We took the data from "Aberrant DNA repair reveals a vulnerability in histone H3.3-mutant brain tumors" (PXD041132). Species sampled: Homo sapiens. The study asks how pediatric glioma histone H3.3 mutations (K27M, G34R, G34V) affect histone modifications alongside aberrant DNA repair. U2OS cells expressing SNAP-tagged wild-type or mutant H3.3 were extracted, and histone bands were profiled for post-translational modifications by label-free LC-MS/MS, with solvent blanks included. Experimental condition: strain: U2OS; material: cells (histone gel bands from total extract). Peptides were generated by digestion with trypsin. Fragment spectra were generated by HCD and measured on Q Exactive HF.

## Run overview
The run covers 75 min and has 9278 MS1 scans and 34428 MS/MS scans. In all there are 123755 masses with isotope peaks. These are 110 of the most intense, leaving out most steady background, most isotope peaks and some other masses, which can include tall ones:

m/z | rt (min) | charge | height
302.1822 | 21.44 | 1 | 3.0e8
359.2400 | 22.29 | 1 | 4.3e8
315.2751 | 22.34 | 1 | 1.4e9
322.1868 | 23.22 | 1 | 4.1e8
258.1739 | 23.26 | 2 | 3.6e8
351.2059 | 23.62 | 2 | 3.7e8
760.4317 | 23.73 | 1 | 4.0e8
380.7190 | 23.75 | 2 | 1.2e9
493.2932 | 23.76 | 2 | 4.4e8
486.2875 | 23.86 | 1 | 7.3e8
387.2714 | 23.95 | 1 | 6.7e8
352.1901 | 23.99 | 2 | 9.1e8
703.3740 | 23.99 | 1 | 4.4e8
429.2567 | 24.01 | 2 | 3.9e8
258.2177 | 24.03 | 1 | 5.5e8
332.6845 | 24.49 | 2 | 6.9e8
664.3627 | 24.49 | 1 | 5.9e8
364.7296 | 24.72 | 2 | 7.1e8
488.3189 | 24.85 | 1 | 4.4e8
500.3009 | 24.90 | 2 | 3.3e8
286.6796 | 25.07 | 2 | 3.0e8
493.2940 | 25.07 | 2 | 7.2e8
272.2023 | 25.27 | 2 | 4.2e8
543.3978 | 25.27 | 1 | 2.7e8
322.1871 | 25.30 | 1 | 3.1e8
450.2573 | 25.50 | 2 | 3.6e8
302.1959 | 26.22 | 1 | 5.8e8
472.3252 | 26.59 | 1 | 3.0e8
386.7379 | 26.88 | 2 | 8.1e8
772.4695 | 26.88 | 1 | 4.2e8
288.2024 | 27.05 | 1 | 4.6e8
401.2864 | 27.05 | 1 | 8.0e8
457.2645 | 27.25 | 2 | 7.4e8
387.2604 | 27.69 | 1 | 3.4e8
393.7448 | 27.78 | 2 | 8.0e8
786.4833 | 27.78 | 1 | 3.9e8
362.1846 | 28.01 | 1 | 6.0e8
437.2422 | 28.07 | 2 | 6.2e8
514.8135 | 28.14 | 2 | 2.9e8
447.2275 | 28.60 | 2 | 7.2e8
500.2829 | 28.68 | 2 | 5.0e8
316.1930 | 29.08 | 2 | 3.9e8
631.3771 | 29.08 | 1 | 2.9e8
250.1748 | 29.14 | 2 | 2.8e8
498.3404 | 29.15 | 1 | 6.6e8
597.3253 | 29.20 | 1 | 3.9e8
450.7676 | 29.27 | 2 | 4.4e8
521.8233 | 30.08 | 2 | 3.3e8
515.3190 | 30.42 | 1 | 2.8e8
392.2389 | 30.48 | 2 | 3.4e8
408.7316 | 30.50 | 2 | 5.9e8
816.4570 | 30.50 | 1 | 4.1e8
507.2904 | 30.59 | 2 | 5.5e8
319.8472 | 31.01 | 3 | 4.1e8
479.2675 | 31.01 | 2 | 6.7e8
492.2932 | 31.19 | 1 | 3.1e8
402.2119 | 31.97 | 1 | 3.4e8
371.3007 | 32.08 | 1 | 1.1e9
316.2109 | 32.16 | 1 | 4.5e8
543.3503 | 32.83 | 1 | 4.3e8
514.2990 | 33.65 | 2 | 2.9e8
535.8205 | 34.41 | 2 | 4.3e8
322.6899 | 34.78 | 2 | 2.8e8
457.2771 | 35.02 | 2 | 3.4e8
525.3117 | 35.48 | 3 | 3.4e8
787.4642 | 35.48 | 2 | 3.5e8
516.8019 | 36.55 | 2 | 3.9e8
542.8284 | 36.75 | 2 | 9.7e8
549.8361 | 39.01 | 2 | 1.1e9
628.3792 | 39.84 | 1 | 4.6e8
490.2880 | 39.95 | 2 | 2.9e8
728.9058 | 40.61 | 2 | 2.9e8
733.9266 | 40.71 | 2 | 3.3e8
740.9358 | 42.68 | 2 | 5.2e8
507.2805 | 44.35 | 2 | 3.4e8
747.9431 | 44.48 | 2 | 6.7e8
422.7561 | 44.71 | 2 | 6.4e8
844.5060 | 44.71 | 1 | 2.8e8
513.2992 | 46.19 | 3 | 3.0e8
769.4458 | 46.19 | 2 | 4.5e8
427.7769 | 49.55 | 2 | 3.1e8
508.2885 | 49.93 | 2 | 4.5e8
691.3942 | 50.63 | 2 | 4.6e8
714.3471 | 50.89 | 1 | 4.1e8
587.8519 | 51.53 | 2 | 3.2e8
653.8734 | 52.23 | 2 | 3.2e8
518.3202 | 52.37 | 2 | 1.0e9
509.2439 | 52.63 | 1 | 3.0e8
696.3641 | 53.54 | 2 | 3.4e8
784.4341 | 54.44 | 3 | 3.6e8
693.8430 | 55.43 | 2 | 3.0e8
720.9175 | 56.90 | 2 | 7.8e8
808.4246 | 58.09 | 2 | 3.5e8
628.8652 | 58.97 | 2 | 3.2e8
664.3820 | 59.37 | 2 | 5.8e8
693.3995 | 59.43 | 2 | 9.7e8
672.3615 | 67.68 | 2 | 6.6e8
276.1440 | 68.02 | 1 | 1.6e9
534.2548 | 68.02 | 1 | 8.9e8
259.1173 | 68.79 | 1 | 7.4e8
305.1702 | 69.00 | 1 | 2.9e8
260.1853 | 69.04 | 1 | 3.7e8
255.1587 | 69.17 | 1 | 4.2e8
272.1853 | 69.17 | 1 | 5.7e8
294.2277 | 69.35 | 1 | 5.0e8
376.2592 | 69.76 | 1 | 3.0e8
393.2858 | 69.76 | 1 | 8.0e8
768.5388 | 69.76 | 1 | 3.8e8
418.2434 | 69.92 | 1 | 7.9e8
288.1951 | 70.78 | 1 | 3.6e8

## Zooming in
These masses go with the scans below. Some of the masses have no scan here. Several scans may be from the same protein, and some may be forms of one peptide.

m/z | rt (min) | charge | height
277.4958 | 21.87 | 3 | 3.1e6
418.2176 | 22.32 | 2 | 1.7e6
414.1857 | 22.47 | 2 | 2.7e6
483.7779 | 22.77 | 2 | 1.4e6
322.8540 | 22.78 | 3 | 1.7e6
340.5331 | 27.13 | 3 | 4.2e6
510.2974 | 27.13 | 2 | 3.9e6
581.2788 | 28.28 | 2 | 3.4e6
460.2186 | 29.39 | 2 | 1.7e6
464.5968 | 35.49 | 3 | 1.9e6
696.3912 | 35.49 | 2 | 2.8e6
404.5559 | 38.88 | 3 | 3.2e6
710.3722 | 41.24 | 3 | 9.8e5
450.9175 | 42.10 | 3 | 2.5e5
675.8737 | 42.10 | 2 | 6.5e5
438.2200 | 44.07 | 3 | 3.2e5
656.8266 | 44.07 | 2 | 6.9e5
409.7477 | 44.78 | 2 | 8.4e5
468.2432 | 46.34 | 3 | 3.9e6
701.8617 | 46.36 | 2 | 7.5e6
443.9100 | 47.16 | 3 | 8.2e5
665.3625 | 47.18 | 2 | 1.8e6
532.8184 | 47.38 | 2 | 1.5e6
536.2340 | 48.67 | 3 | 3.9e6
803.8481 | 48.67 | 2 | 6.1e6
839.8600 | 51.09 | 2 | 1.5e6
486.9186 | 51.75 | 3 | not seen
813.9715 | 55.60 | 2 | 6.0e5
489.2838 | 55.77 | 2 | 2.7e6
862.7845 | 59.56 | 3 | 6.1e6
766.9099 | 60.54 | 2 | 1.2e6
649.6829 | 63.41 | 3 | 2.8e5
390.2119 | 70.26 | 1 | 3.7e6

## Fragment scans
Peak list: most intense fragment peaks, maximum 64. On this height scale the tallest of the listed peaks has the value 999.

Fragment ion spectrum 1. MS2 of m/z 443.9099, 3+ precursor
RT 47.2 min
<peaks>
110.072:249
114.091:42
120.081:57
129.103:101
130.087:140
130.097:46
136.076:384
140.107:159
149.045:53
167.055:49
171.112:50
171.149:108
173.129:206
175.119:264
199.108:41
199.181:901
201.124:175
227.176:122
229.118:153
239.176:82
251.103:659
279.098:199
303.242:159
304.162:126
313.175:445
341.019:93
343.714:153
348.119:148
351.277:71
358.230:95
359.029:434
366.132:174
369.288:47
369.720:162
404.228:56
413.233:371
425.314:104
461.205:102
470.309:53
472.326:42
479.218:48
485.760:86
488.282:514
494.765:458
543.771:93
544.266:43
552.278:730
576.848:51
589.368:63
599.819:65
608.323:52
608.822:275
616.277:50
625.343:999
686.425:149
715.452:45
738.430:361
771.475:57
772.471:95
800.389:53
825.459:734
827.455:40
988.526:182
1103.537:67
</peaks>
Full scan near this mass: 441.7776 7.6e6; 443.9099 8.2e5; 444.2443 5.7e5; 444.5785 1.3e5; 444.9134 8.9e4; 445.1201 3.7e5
Interpretation: LLDYSLHK[+56.0262]ER [0.90]
Source protein: Protein canopy homolog 3 (CNPY3, Q9BT09)
Assignments:
mz,ion
625.343,y4
199.181,a2
825.459,y6
552.278,y8²⁺
251.103,int. YS
488.282,y3
494.765,y7²⁺
313.175,y4²⁺
136.076,imm Y
413.233,y6²⁺
738.430,y5
608.822,y9²⁺
175.119,y1
110.072,imm H
173.129,int. SL-CO
279.098,int. DY
988.526,y7
201.124,int. SL
366.132,int. DYS
369.720,y5²⁺
229.118,int. LD
348.119,int. DYS-H2O
304.162,y2
227.176,b2
543.771,y8-NH3²⁺
485.760,y7-H2O²⁺
599.819,y9-H2O²⁺
404.228,y6-H2O²⁺
608.323,y4-NH3
479.218,int. LDYS

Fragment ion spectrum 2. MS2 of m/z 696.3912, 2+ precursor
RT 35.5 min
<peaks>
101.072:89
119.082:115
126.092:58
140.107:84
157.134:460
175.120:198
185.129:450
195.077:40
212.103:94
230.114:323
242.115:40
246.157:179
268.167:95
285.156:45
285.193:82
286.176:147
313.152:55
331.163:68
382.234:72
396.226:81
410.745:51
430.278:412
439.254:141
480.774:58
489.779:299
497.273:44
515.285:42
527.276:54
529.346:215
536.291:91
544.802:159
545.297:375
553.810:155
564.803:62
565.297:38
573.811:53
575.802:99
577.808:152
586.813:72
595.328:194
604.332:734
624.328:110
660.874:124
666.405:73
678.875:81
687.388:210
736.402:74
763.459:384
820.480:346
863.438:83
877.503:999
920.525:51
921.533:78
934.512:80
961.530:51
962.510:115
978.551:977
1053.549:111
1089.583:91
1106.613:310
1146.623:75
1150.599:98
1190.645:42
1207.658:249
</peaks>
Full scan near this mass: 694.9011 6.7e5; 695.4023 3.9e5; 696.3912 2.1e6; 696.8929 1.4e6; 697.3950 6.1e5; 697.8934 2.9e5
Interpretation: ALTQTGGPHVK[+56.0262]AR [0.90]
Source protein: Filamin-A (FLNA, P21333)
Assignments:
mz,ion
877.503,y8
978.551,y9
604.332,y11²⁺
157.134,a2
185.129,b2
430.278,y3
763.459,y6
545.297,y10-NH3²⁺
820.480,y7
230.114,int. TQ
1106.613,y10
489.779,y9²⁺
1207.658,y11
529.346,y4
687.388,parent-H2O²⁺
175.120,y1
595.328,y11-H2O²⁺
246.157,y2
544.802,y10-H2O²⁺
553.810,y10²⁺
286.176,b3
439.254,y8²⁺
660.874,y12²⁺
962.510,b10
268.167,b3-H2O
212.103,int. GGP
1089.583,y10-NH3
101.072,imm Q
863.438,b9
396.226,b4-H2O
934.512,a10
1146.623,b11
666.405,y5
382.234,y6²⁺
331.163,int. TQT
480.774,y9-H2O²⁺
313.152,int. TGGP
410.745,y7²⁺
961.530,y9-NH3
497.273,b5-H2O
515.285,b5

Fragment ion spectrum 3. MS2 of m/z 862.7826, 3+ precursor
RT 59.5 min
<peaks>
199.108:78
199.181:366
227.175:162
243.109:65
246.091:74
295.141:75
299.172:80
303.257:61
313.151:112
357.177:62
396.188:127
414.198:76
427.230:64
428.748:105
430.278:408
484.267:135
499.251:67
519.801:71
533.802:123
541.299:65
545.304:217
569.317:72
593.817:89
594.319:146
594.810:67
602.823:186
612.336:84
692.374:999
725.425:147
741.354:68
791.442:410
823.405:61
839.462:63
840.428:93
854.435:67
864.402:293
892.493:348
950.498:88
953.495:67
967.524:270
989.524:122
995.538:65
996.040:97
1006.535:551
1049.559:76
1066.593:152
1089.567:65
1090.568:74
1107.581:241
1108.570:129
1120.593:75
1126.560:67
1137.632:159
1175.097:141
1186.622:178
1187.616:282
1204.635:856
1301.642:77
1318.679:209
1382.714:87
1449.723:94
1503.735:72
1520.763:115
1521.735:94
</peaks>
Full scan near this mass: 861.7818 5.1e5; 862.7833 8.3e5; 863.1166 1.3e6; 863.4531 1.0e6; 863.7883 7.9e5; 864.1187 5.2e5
Interpretation: LIGDAAK[+56.0262]NQVAMNPTNTVFDAK[+56.0262]R [0.90]
Source protein: Heat shock cognate 71 kDa protein (HSPA8, P11142)
Assignments:
mz,ion
692.374,y5
1204.635,y10
1006.535,y8
791.442,y6
430.278,y3
199.181,a2
892.493,y7
1187.616,y10-NH3
967.524,b9
1107.581,y9
545.304,y4
1318.679,y11
602.823,y10²⁺
1186.622,y10-H2O
227.175,b2
1137.632,b11
1066.593,b10
725.425,b7
484.267,b9²⁺
533.802,b10²⁺
1520.763,y13
313.151,int. NPT
1449.723,y12
593.817,y10-H2O²⁺
950.498,b9-NH3
1382.714,b13
299.172,int. K[+56.0262]N
199.108,int. PT
1301.642,y11-NH3
1049.559,b10-NH3
414.198,int. PTNT
295.141,int. NPT-H2O
1120.593,b11-NH3
246.091,int. MN
1090.568,y9-NH3
569.317,b11²⁺
1503.735,y13-NH3
541.299,b6
1089.567,y9-H2O
243.109,int. NQ
427.230,int. K[+56.0262]NQ
839.462,b8
357.177,int. IGDA

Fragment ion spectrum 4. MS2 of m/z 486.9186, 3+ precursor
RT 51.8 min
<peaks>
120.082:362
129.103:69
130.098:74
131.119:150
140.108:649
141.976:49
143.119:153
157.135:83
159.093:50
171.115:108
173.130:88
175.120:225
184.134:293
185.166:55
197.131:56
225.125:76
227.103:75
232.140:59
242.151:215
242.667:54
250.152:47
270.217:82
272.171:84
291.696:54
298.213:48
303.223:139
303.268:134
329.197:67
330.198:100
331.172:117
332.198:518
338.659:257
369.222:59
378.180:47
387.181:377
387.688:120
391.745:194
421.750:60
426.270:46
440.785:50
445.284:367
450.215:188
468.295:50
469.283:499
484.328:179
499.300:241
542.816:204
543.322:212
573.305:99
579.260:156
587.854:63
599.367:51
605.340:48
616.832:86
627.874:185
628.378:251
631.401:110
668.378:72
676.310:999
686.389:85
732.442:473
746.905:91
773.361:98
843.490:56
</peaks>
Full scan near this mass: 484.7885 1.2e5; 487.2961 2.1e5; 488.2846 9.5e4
Interpretation: FK[+56.0262]IPGSPPESMGR [0.90]
Source protein: Rab GDP dissociation inhibitor beta (GDI2, P50395)
Assignments:
mz,ion
676.310,y6
332.198,b2
387.181,y7²⁺
445.284,b3
120.082,imm F
338.659,y6²⁺
175.120,y1
450.215,y4
579.260,y5
773.361,y7
686.389,b6
668.378,b6-H2O
232.140,y2
378.180,y7-H2O²⁺

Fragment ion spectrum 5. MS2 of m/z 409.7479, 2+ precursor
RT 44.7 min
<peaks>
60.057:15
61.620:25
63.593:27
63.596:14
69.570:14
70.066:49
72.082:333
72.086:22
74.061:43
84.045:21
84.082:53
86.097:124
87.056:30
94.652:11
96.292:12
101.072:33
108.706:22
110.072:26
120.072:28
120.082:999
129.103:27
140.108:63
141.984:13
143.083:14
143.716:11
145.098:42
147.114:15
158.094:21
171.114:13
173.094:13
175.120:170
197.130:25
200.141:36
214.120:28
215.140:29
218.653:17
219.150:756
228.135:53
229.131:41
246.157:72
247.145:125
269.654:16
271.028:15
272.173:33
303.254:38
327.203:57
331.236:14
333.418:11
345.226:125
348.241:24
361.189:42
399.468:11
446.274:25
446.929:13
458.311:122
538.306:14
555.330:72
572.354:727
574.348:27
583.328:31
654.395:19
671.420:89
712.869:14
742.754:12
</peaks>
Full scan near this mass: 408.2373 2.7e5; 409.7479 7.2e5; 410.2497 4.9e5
Interpretation: FVNLVAR [0.99]
Source protein: Sorting nexin-8 (SNX8, Q9Y5X2)
Assignments:
mz,ion
120.082,imm F
219.150,a2
572.354,y5
72.082,imm V
175.120,y1
345.226,y3
247.145,b2
86.097,imm L/I
458.311,y4
671.420,y6
555.330,b5-H2O
246.157,y2
327.203,int. VNL
228.135,int. NL
361.189,b3
229.131,b2-H2O
200.141,int. NL-CO
87.056,imm N
214.120,int. VN
158.094,y1-NH3
654.395,y6-NH3
171.114,int. VA

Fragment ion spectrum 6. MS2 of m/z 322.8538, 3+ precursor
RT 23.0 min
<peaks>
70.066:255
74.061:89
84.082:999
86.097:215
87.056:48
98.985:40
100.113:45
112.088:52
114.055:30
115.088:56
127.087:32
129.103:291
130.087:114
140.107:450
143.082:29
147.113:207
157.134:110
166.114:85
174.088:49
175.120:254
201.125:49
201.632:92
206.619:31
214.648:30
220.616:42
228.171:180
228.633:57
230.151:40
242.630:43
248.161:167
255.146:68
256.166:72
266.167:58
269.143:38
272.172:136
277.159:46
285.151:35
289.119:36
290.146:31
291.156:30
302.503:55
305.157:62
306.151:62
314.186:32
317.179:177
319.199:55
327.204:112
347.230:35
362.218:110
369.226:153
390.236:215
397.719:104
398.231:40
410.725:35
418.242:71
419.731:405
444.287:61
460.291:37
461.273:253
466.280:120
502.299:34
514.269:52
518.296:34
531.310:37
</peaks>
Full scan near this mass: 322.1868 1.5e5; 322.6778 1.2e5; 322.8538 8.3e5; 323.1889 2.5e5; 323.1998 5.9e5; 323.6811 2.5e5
Interpretation: KDRTPPPR [0.99]
Source protein: Putative ribosomal protein eS26-like (RPS26P11, Q5JNZ5) (or a close relative)
Assignments:
mz,ion
84.082,imm K-NH3
419.731,y7²⁺
70.066,imm P
175.120,y1
317.179,parent-NH3³⁺
369.226,y3
272.172,y2
466.280,y4
362.218,y6²⁺
74.061,imm T
255.146,y2-NH3
112.088,imm R-NH3
242.630,b4-NH3²⁺
410.725,y7-H2O²⁺
291.156,b5-NH3²⁺
114.055,b2-NH3²⁺

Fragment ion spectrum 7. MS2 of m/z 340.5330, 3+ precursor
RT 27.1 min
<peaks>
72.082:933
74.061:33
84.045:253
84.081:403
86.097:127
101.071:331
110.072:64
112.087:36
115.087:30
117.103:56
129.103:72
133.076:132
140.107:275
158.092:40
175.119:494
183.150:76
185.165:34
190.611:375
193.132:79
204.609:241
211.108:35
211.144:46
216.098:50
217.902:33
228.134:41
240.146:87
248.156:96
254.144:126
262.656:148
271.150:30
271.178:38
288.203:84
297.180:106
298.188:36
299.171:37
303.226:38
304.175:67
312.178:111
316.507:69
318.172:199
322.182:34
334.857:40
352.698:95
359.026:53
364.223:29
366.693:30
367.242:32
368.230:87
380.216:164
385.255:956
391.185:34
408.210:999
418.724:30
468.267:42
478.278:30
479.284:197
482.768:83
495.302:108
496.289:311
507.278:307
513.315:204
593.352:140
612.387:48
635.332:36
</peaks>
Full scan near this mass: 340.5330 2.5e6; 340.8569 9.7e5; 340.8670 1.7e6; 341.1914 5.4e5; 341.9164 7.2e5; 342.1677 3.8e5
Interpretation: GRGHVQPIR [0.99]
Source protein: Putative ribosomal protein eS26-like (RPS26P11, Q5JNZ5) (or a close relative)
Assignments:
mz,ion
408.210,b4
385.255,y3
72.082,imm V
175.119,y1
101.071,imm Q
496.289,y4-NH3
507.278,b5
84.045,imm Q-NH3
204.609,b4²⁺
513.315,y4
318.172,b6²⁺
479.284,a5
380.216,a4
86.097,imm L/I
254.144,b5²⁺
495.302,y4-H2O
368.230,y3-NH3
288.203,y2
193.132,y3²⁺
183.150,int. PI-CO
110.072,imm H
612.387,y5
211.144,int. PI
228.134,int. VQ
158.092,y1-NH3
334.857,parent-NH3³⁺
271.178,y2-NH3
112.087,imm R-NH3
635.332,b6
391.185,b4-NH3
367.242,y3-H2O
271.150,b3

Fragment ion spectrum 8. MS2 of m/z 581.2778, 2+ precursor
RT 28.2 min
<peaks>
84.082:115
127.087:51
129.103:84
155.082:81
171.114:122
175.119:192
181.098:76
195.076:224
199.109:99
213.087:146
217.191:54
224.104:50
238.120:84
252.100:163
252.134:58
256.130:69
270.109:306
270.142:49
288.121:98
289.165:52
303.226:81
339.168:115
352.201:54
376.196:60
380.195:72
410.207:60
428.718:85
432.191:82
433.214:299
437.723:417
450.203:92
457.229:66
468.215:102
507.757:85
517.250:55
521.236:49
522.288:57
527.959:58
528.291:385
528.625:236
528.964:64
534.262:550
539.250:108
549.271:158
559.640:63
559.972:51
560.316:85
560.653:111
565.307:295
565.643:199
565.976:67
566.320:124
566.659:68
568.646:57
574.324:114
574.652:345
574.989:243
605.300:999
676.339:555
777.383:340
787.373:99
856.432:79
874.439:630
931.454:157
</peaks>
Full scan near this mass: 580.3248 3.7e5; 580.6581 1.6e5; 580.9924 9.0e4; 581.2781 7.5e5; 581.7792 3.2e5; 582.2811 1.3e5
Interpretation: [+42.0106]-STGPTAATGSNR [0.99]
Source protein: Vesicle-associated membrane protein 3 (VAMP3, Q15836)
Assignments:
mz,ion
605.300,y6
874.439,y9
676.339,y7
534.262,y5
437.723,y9²⁺
777.383,y8
270.109,b3-H2O
433.214,y4
175.119,y1
931.454,y10
213.087,b2-H2O
171.114,int. PT-CO
539.250,b6-H2O
468.215,b5-H2O
199.109,int. PT
288.121,b3
507.757,y11-H2O²⁺
428.718,y9-H2O²⁺
238.120,int. TGP-H2O
155.082,int. GP
856.432,y9-H2O
181.098,int. PT-H2O
380.195,y8-H2O²⁺
256.130,int. TGP
457.229,y10-H2O²⁺
376.196,y3
289.165,y2
127.087,int. GP-CO

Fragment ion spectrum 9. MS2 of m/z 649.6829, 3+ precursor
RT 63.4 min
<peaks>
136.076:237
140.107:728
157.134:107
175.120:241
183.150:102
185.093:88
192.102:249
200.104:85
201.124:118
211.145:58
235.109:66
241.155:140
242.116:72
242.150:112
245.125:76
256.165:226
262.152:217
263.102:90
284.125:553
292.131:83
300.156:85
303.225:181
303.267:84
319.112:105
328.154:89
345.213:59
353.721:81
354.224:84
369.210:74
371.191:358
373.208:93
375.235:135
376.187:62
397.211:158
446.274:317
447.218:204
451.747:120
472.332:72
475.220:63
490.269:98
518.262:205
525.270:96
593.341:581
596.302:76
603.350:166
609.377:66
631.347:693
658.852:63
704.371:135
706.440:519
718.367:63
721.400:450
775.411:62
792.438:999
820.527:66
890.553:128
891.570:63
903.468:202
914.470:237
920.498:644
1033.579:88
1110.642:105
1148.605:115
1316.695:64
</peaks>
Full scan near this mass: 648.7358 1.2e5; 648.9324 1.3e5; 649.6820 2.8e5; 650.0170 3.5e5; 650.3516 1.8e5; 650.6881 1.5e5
Interpretation: AK[+56.0262]DFLPADIQAQFAISR [0.90]
Source protein: Sorting nexin-8 (SNX8, Q9Y5X2)
Assignments:
mz,ion
792.438,y7
631.347,b5
920.498,y8
593.341,y5
284.125,int. PAD
721.400,y6
371.191,b3
446.274,y4
175.120,y1
914.470,b8
256.165,b2
262.152,y2
518.262,b4
903.468,y8-NH3
603.350,a5
397.211,int. LPAD
375.235,y3
704.371,y6-NH3
451.747,y8-H2O²⁺
201.124,int. IS
1148.605,y10
242.150,int. IQ
183.150,int. LP-CO
490.269,a4
525.270,int. PADIQ
263.102,int. DF
1033.579,y9
200.104,int. QA
300.156,int. K[+56.0262]D
596.302,int. PADIQA
245.125,y2-NH3
235.109,int. DF-CO
1316.695,y12
658.852,y12²⁺
376.187,int. DFL
775.411,y7-NH3
211.145,int. LP

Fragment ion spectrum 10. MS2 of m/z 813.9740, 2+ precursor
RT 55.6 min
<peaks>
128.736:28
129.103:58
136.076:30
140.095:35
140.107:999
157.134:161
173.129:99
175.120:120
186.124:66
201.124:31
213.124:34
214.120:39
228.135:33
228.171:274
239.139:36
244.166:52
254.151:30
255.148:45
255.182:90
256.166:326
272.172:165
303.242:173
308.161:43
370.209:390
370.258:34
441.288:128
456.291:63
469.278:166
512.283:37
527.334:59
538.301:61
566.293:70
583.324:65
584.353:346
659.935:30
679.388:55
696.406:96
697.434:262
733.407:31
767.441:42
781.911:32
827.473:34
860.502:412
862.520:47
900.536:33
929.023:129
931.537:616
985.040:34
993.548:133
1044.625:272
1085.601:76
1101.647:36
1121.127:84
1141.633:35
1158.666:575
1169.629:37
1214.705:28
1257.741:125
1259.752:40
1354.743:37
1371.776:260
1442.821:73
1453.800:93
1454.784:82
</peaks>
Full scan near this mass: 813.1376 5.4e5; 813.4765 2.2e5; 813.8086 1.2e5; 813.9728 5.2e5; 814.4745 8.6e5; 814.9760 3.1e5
Interpretation: K[+56.0262]ANVNLAYLGAK[+56.0262]PR [0.85]
Source protein: RNA-binding protein 24 (RBM24, Q9BX46) (or a close relative)
Assignments:
mz,ion
931.537,y8
1158.666,y10
860.502,y7
370.209,b3
584.353,y5
256.166,b2
228.171,a2
1044.625,y9
697.434,y6
1371.776,y12
469.278,b4
272.172,y2
157.134,a1
1257.741,y11
175.120,y1
696.406,b6
1442.821,y13
566.293,b5-NH3
186.124,int. NV-CO
583.324,b5
456.291,y3
527.334,y4
255.148,y2-NH3
767.441,b7
214.120,int. NV
1354.743,y12-NH3
239.139,b2-NH3
1141.633,y10-NH3
228.135,int. NL
136.076,imm Y

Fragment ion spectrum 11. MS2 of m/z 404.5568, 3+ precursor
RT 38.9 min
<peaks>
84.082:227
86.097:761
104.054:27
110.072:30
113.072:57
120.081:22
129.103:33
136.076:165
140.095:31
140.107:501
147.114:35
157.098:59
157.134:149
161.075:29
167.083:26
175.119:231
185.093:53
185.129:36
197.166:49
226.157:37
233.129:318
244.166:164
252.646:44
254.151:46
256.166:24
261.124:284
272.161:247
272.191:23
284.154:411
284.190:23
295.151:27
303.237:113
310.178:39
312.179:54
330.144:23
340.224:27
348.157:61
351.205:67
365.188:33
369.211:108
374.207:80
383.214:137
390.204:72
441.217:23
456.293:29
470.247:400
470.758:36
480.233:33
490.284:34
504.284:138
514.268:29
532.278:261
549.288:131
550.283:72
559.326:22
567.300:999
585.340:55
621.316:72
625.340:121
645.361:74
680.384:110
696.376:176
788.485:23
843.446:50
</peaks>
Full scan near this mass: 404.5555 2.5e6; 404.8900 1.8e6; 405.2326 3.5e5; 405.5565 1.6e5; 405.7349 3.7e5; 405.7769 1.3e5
Interpretation: K[+56.0262]SPYLPSAHR [0.55]; else [+56.0262]-KSPYLPSAHR [0.35]
Source protein: Tubulin gamma-2 chain (TUBG2, Q9NRH3) (or a close relative)
Assignments, assuming the first:
mz,ion
567.300,y5
86.097,imm L/I
284.154,y5²⁺
470.247,y4
233.129,int. PY-CO
261.124,int. PY
532.278,b4
272.161,b2
175.119,y1
136.076,imm Y
244.166,a2
157.134,a1
504.284,a4
383.214,y3
549.288,y5-H2O
680.384,y6
369.211,b3
374.207,int. PYL
645.361,b5
351.205,b3-H2O
348.157,int. SPY
157.098,int. SP-CO
312.179,y2
185.093,int. SP
843.446,y7
254.151,b2-H2O
470.758,y8²⁺
110.072,imm H
514.268,y9²⁺
295.151,y2-NH3
167.083,int. SP-H2O
330.144,int. SPY-H2O

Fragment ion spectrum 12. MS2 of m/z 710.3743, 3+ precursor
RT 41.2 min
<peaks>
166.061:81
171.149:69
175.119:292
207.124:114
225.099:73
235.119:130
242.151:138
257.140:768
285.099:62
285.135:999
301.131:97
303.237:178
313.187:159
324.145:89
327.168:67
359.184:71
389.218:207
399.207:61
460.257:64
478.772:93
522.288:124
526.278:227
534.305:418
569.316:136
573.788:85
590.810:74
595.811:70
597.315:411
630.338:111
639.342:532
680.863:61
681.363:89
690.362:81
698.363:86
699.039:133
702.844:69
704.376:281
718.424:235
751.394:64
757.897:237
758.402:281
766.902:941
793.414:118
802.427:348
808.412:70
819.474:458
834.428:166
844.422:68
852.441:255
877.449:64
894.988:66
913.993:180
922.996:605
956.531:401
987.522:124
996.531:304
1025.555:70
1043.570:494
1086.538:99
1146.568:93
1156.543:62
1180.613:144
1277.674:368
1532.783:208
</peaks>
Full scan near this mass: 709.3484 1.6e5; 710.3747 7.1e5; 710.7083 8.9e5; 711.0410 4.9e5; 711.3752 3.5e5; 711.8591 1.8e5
Interpretation: HFGK[+56.0262]APGTPHSHTK[+56.0262]PYVR [0.90]
Source protein: Large ribosomal subunit protein eL18 (RPL18, Q07020)
Assignments:
mz,ion
285.135,b2
766.902,y13²⁺
257.140,a2
922.996,y16²⁺
639.342,y10²⁺
1043.570,y8
819.474,y6
534.305,y4
597.315,b5
956.531,y7
1277.674,y10
802.427,y14²⁺
996.531,y17²⁺
175.119,y1
758.402,y13-NH3²⁺
704.376,parent-H2O³⁺
852.441,b8
757.897,y13-H2O²⁺
718.424,y5
526.278,b4
1532.783,y13
389.218,int. FGK[+56.0262]
913.993,y16-H2O²⁺
834.428,b8-H2O
313.187,int. GK[+56.0262]A
1180.613,y9
242.151,int. GK[+56.0262]
569.316,a5
235.119,int. PH
522.288,y8²⁺
987.522,y17-H2O²⁺
793.414,y14-H2O²⁺
207.124,int. PH-CO
630.338,y10-H2O²⁺
1086.538,b10
478.772,y7²⁺
324.145,b3-H2O
681.363,y11-H2O²⁺ 13C
590.810,y9²⁺
225.099,int. HS
1025.555,y8-H2O
327.168,int. APGT
751.394,b7
460.257,int. FGK[+56.0262]A
1156.543,b11-NH3
680.863,y11-H2O²⁺

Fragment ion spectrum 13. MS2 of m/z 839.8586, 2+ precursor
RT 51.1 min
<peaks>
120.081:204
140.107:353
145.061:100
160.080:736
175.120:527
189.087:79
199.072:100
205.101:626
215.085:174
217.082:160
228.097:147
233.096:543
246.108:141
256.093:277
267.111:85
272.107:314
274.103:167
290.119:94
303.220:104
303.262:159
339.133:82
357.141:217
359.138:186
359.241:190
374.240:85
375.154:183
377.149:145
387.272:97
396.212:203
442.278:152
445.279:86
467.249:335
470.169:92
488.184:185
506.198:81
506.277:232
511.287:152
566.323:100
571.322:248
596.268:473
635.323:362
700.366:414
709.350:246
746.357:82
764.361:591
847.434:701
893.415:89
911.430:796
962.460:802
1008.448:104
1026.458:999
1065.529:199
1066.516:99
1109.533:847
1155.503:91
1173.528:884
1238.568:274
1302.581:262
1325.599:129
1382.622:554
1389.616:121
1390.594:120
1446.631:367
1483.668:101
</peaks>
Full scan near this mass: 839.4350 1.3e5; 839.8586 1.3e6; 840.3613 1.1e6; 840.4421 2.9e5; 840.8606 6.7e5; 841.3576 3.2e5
Interpretation: MTGSEFDFEEM[+15.9949]K[+56.0262]R [0.90]
Source protein: Rab GDP dissociation inhibitor beta (GDI2, P50395)
Assignments:
mz,ion
1026.458,y7
1173.528,y8
1109.533,y8-CH4SO
962.460,y7-CH4SO
911.430,y6
847.434,y6-CH4SO
205.101,a2
764.361,y5
1382.622,y11-CH4SO
233.096,b2
175.120,y1
700.366,y5-CH4SO
1446.631,y11
635.323,y4
272.107,b3-H2O
256.093,int. GSE-H2O
1238.568,y9-CH4SO
1302.581,y9
571.322,y4-CH4SO
506.277,y3
120.081,imm F
359.241,y2
359.138,b4-H2O
488.184,b5-H2O
375.154,int. TGSE
215.085,b2-H2O
274.103,int. GSE
217.082,int. SE
442.278,y3-CH4SO
228.097,int. TGS-H2O
377.149,b4
246.108,int. TGS
1325.599,y10-CH4SO
1389.616,y10
1008.448,y7-H2O
1483.668,y12-CH4SO
145.061,int. GS
199.072,int. SE-H2O
290.119,b3
1155.503,y8-H2O
893.415,y6-H2O
746.357,y5-H2O
506.198,b5
189.087,int. SE-CO

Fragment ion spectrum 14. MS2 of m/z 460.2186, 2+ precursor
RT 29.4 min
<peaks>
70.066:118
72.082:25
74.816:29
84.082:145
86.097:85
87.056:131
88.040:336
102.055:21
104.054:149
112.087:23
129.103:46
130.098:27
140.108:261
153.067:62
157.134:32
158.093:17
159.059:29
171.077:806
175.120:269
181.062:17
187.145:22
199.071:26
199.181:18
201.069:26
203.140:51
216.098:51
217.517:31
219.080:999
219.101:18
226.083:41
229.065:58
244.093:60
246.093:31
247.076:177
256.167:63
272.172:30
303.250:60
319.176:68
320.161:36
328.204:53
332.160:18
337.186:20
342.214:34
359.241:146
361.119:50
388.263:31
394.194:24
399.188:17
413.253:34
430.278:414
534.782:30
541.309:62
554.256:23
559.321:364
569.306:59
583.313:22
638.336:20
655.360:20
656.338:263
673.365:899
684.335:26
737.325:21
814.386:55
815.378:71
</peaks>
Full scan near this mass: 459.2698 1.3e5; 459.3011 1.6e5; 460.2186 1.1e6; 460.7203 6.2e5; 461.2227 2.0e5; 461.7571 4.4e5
Interpretation: DMNEAK[+56.0262]R [0.90]
Source protein: NADH dehydrogenase [ubiquinone] 1 alpha subcomplex subunit 6 (NDUFA6, P56556)
Assignments:
mz,ion
219.080,a2
673.365,y5
430.278,y3
559.321,y4
88.040,a1
175.120,y1
656.338,y5-NH3
247.076,b2
104.054,imm M
359.241,y2
87.056,imm N
256.167,int. AK[+56.0262]
541.309,y4-H2O
244.093,int. NE
229.065,b2-H2O
216.098,int. NE-CO
361.119,b3
226.083,int. NE-H2O
413.253,y3-NH3
342.214,y2-NH3
246.093,int. MN
394.194,y6-NH3²⁺
112.087,imm R-NH3
102.055,imm E
337.186,y5²⁺
655.360,y5-H2O
158.093,y1-NH3

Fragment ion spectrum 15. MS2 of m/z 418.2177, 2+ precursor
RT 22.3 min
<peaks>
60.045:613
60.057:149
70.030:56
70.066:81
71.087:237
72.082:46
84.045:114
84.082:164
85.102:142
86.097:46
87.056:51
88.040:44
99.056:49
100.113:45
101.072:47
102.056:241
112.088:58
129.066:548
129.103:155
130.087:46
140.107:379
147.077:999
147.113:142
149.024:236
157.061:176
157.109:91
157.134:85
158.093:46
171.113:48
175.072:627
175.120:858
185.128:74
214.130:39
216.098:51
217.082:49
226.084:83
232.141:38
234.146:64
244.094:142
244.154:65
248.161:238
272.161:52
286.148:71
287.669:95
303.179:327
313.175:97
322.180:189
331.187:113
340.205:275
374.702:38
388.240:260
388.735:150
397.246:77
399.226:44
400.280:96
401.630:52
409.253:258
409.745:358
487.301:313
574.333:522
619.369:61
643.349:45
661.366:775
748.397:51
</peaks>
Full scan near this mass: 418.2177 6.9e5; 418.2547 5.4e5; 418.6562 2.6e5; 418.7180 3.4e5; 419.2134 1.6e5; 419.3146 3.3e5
Interpretation: SSSSK[+56.0262]QR [0.90]
Source protein: Protein canopy homolog 3 (CNPY3, Q9BT09)
Assignments:
mz,ion
147.077,a2
175.120,y1
661.366,y5
175.072,b2
60.045,a1
574.333,y4
303.179,y2
487.301,y3
322.180,y5-H2O²⁺
157.061,b2-H2O
244.094,b3-H2O
84.045,imm Q-NH3
331.187,y5²⁺
287.669,y4²⁺
157.109,y1-H2O
112.088,imm R-NH3
272.161,int. SK[+56.0262]
748.397,y6
101.072,imm Q
158.093,y1-NH3
643.349,y5-H2O
374.702,y6²⁺

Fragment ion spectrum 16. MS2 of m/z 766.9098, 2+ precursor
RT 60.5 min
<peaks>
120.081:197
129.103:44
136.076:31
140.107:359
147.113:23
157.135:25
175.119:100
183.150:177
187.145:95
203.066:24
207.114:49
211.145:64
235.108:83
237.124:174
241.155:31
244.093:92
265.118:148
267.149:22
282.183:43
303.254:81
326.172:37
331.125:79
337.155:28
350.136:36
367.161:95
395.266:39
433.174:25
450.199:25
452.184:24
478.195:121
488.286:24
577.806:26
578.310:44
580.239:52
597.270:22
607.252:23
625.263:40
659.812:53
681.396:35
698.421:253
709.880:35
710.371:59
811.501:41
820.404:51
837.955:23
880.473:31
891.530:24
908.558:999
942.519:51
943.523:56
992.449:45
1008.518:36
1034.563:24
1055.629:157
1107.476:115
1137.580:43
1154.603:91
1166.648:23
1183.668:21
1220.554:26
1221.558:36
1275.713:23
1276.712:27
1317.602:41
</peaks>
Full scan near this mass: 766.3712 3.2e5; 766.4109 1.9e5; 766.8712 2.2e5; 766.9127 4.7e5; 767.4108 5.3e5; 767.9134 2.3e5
Interpretation: FSDQFPLPLK[+56.0262]ER [0.90]
Source protein: Transportin-1 (TNPO1, Q92973)
Assignments:
mz,ion
908.558,y7
698.421,y5
120.081,imm F
183.150,int. PL-CO
1055.629,y8
478.195,b4
175.119,y1
244.093,int. DQ
235.108,b2
331.125,int. SDQ
211.145,int. PL
207.114,a2
811.501,y6
625.263,b5
395.266,int. PLK[+56.0262]
350.136,b3
681.396,y5-NH3
450.199,a4
891.530,y7-NH3
203.066,int. SD
488.286,y3
607.252,b5-H2O
597.270,a5

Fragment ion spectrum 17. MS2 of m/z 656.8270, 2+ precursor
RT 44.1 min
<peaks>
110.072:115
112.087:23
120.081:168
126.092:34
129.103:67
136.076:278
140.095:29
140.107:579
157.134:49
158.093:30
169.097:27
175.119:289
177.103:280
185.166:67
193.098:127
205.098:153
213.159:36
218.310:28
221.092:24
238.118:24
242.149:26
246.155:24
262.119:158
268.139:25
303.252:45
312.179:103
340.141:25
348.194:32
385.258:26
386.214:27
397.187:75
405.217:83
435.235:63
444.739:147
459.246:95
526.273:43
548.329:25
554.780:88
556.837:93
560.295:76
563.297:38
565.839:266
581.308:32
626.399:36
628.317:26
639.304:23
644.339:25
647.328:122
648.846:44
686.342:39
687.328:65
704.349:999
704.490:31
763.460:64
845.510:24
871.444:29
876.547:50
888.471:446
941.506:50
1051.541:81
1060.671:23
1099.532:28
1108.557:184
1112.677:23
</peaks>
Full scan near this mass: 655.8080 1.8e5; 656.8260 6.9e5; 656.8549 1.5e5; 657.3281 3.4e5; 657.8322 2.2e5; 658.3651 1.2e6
Interpretation: GFGYK[+56.0262]GSTFHR [0.90]
Source protein: Peptidyl-prolyl cis-trans isomerase F, mitochondrial (PPIF, P30405)
Assignments:
mz,ion
704.349,y6
888.471,y7
175.119,y1
177.103,a2
136.076,imm Y
1108.557,y9
120.081,imm F
262.119,b3
205.098,b2
444.739,y7²⁺
193.098,int. GY-CO
647.328,y5
110.072,imm H
312.179,y2
459.246,y3
554.780,y9²⁺
405.217,int. GYK[+56.0262]
1051.541,y8
560.295,y4
687.328,y6-NH3
526.273,y8²⁺
686.342,y6-H2O
348.194,int. YK[+56.0262]
158.093,y1-NH3
871.444,y7-NH3
628.317,y10²⁺
242.149,int. K[+56.0262]G
221.092,int. GY
112.087,imm R-NH3

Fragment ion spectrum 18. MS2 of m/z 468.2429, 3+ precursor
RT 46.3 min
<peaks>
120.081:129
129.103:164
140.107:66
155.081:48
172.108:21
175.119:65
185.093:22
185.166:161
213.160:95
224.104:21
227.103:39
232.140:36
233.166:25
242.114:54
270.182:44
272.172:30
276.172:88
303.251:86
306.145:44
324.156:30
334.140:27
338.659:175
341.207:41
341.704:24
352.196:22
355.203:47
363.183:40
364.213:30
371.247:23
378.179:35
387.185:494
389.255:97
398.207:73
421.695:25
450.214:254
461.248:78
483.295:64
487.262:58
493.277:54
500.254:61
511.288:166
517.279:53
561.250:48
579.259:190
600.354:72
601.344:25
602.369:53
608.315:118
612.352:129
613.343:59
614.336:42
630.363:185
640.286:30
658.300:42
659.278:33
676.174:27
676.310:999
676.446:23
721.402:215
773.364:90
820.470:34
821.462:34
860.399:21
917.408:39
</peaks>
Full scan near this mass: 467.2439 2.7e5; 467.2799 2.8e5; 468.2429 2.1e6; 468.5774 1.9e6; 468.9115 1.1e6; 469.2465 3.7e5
Compared with scan 4, the neutral mass is about 56.03 Da lighter. The peaks in common include that scan's y1, y2, y4, y5, y6, y6²⁺, y7 and y7²⁺. Shifted by that mass: scan 4's b2 to 276.172, b3 to 389.255, b6 to 630.363.
Interpretation: FKIPGSPPESMGR [0.99]
Source protein: Rab GDP dissociation inhibitor beta (GDI2, P50395)
Assignments:
mz,ion
676.310,y6
387.185,y7²⁺
450.214,y4
579.259,y5
630.363,b6
338.659,y6²⁺
120.081,imm F
612.352,b6-H2O
389.255,b3
773.364,y7
276.172,b2
175.119,y1
613.343,b6-NH3
242.114,int. PGS
602.369,a6
561.250,y5-H2O
155.081,int. PG
355.203,b7-H2O²⁺
306.145,int. PPE-H2O
658.300,y6-H2O
363.183,y3
917.408,y9
227.103,int. PE
232.140,y2
378.179,y7-H2O²⁺
659.278,y6-NH3
364.213,b7²⁺
324.156,int. PPE
272.172,b5²⁺
421.695,y8-H2O²⁺
371.247,b3-H2O
185.093,int. SP
860.399,y8
224.104,int. PGS-H2O

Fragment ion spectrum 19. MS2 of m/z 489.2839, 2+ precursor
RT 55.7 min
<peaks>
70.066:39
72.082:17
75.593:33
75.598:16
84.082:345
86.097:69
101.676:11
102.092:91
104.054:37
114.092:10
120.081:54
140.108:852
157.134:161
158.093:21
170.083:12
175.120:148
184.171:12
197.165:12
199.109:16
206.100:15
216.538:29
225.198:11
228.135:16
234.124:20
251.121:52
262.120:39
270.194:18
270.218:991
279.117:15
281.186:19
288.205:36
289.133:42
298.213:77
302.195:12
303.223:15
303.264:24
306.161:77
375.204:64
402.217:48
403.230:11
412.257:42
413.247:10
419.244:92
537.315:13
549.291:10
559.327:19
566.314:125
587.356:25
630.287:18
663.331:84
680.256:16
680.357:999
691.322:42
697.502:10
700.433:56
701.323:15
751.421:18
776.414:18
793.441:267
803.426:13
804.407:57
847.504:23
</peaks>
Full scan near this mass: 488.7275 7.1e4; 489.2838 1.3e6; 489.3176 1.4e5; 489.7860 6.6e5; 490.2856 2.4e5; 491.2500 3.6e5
Interpretation: K[+56.0262]INFLMR [0.80]; else [+56.0262]-KINFLMR [0.10]
Source protein: Small ribosomal subunit protein bS21m (MRPS21, P82921)
Assignments, assuming the first:
mz,ion
680.357,y5
270.218,a2
793.441,y6
157.134,a1
175.120,y1
566.314,y4
419.244,y3
663.331,y5-NH3
306.161,y2
298.213,b2
86.097,imm L/I
375.204,int. INF
120.081,imm F
402.217,y3-NH3
412.257,b3
289.133,y2-NH3
262.120,int. NF
104.054,imm M
158.093,y1-NH3
234.124,int. NF-CO
559.327,b4
281.186,b2-NH3
776.414,y6-NH3
228.135,int. IN
549.291,y4-NH3

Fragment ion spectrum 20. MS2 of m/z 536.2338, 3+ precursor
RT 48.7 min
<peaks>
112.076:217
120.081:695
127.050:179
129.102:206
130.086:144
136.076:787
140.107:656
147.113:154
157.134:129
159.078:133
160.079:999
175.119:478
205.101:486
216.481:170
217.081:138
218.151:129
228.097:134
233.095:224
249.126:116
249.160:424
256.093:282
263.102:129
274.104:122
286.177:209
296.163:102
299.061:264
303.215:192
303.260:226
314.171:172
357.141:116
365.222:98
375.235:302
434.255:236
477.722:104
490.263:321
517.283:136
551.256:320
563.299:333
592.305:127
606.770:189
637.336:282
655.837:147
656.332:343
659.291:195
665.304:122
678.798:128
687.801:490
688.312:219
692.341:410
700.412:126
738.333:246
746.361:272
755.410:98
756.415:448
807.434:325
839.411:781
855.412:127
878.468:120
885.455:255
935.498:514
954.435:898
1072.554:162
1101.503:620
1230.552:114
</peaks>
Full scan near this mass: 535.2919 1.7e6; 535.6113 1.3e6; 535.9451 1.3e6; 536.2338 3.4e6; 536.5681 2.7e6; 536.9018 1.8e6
Compared with scan 13, this peptide measures about 72.02 Da lighter. The peaks in common include scan 13's b2 and y1. Moved by the same mass: scan 13's y3 to 434.255, y4 to 563.299, y5 to 692.341, y6 to 839.411, y7 to 954.435.
Interpretation: MTGSEFDFEEMKR [0.99]
Source protein: Rab GDP dissociation inhibitor beta (GDI2, P50395)
Assignments:
mz,ion
954.435,y7
839.411,y6
120.081,imm F
1101.503,y8
687.801,y11²⁺
205.101,a2
175.119,y1
692.341,y5
563.299,y4
551.256,y8²⁺
256.093,int. GSE-H2O
738.333,y12²⁺
434.255,y3
233.095,b2
659.291,y10²⁺
303.215,y2
606.770,y9-H2O²⁺
678.798,y11-H2O²⁺
274.104,int. GSE
1230.552,y9
477.722,y7²⁺

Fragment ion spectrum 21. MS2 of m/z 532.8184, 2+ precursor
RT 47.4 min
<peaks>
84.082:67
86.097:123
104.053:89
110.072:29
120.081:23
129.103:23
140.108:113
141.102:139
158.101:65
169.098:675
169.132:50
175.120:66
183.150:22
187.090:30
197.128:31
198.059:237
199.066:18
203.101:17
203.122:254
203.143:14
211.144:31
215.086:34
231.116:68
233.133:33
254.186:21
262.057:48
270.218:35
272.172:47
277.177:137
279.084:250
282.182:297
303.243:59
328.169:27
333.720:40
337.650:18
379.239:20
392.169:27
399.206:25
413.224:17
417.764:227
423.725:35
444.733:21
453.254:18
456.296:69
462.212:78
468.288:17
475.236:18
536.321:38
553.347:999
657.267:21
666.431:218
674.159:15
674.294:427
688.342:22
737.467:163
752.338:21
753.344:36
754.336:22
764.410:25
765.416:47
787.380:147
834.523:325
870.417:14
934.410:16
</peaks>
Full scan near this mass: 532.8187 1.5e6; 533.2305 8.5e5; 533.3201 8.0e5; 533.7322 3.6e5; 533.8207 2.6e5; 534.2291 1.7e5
Interpretation: MVPALPPK[+56.0262]R [0.90]
Source protein: Sorting nexin-8 (SNX8, Q9Y5X2)
Assignments:
mz,ion
553.347,y4
169.098,int. PA
834.523,y7
282.182,int. PK[+56.0262]
203.122,a2
417.764,y7²⁺
666.431,y5
737.467,y6
141.102,int. PA-CO
277.177,y4²⁺
86.097,imm L/I
104.053,imm M
456.296,y3
231.116,b2
175.120,y1
169.132,int. VP-CO
333.720,y5²⁺
536.321,y4-NH3
211.144,int. LP
197.128,int. VP
328.169,b3
399.206,b4
183.150,int. LP-CO
254.186,int. PK[+56.0262]-CO

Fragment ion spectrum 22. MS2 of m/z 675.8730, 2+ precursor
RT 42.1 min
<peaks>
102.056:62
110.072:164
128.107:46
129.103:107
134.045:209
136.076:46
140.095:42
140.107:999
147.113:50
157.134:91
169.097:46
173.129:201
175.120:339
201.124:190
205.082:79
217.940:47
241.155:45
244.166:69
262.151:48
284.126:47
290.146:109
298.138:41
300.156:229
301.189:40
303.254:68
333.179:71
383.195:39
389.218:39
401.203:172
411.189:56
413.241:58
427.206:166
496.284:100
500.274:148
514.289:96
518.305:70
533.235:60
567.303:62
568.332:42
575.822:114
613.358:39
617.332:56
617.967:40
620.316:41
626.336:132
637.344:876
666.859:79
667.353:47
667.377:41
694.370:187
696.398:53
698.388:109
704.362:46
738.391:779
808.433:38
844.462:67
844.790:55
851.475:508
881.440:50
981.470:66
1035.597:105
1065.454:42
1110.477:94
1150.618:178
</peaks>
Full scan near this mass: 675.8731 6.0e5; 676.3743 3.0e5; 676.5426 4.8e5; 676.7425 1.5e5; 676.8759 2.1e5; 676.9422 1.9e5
Interpretation: VTDK[+56.0262]LTPIHDR [0.90]
Source protein: Proteasome subunit beta type-6 (PSMB6, P28072)
Assignments:
mz,ion
637.344,y5
738.391,y6
851.475,y7
175.120,y1
300.156,int. DK[+56.0262]
173.129,a2
201.124,b2
1150.618,y9
401.203,int. TDK[+56.0262]
427.206,y3
110.072,imm H
500.274,b4
626.336,y10²⁺
575.822,y9²⁺
290.146,y2
1035.597,y8
514.289,int. TDK[+56.0262]L
518.305,y8²⁺
567.303,y9-NH3²⁺
413.241,int. DK[+56.0262]L
617.332,y10-H2O²⁺
696.398,b6-H2O
298.138,b3-H2O
620.316,y5-NH3
383.195,int. TDK[+56.0262]-H2O
613.358,b5

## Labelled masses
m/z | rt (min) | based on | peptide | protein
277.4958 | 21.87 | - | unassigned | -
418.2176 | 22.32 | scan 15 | SSSSK[+56.0262]QR | CNPY3
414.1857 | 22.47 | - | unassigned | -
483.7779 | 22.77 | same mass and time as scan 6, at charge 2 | KDRTPPPR | RPS26P11 (or a close relative)
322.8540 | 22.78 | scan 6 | KDRTPPPR | RPS26P11 (or a close relative)
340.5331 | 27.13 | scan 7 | GRGHVQPIR | RPS26P11 (or a close relative)
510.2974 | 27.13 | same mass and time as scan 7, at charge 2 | GRGHVQPIR | RPS26P11 (or a close relative)
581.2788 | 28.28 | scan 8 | [+42.0106]-STGPTAATGSNR | VAMP3
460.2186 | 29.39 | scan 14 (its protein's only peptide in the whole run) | DMNEAK[+56.0262]R | NDUFA6 (rests on one peptide)
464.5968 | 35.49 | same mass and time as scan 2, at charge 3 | ALTQTGGPHVK[+56.0262]AR | FLNA
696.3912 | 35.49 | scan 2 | ALTQTGGPHVK[+56.0262]AR | FLNA
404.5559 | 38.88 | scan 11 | K[+56.0262]SPYLPSAHR (site uncertain) | TUBG2 (or a close relative)
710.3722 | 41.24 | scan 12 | HFGK[+56.0262]APGTPHSHTK[+56.0262]PYVR | RPL18
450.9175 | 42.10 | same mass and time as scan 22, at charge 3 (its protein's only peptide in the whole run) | VTDK[+56.0262]LTPIHDR | PSMB6 (rests on one peptide)
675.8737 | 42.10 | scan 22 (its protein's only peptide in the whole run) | VTDK[+56.0262]LTPIHDR | PSMB6 (rests on one peptide)
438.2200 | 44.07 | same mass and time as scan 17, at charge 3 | GFGYK[+56.0262]GSTFHR | PPIF
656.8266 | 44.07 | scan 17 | GFGYK[+56.0262]GSTFHR | PPIF
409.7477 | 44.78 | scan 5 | FVNLVAR | SNX8
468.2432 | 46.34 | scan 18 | FKIPGSPPESMGR | GDI2
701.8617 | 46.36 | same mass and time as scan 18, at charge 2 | FKIPGSPPESMGR | GDI2
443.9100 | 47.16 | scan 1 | LLDYSLHK[+56.0262]ER | CNPY3
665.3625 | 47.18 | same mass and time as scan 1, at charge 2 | LLDYSLHK[+56.0262]ER | CNPY3
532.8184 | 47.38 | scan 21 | MVPALPPK[+56.0262]R | SNX8
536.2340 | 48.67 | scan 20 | MTGSEFDFEEMKR | GDI2
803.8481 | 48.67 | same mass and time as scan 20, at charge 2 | MTGSEFDFEEMKR | GDI2
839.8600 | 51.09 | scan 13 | MTGSEFDFEEM[+15.9949]K[+56.0262]R | GDI2
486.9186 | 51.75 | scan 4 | FK[+56.0262]IPGSPPESMGR | GDI2
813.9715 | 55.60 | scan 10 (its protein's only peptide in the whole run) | K[+56.0262]ANVNLAYLGAK[+56.0262]PR | RBM24 (or a close relative) (rests on one peptide)
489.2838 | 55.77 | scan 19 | K[+56.0262]INFLMR (site uncertain) | MRPS21
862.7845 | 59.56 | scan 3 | LIGDAAK[+56.0262]NQVAMNPTNTVFDAK[+56.0262]R | HSPA8
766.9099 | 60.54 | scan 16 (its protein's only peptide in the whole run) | FSDQFPLPLK[+56.0262]ER | TNPO1 (rests on one peptide)
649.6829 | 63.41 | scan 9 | AK[+56.0262]DFLPADIQAQFAISR | SNX8
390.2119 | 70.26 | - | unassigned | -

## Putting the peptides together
- Scans 1 and 15: 2 peptides of Protein canopy homolog 3 (CNPY3, Q9BT09). These scans cover residues 107-116 and 240-246 of its 278 residues.
- Scans 4, 13, 18 and 20: 2 peptides of Rab GDP dissociation inhibitor beta (GDI2, P50395). These scans cover residues 56-68 and 424-436 of its 445 residues.
- Scans 5, 9 and 21: 3 peptides of Sorting nexin-8 (SNX8, Q9Y5X2). These scans cover residues 128-136, 155-161 and 206-222 of its 465 residues.
- Scans 6 and 7: 2 peptides of Putative ribosomal protein eS26-like (RPS26P11, Q5JNZ5). These scans cover residues 14-22 and 93-100 of its 115 residues. Each could also come from a close relative.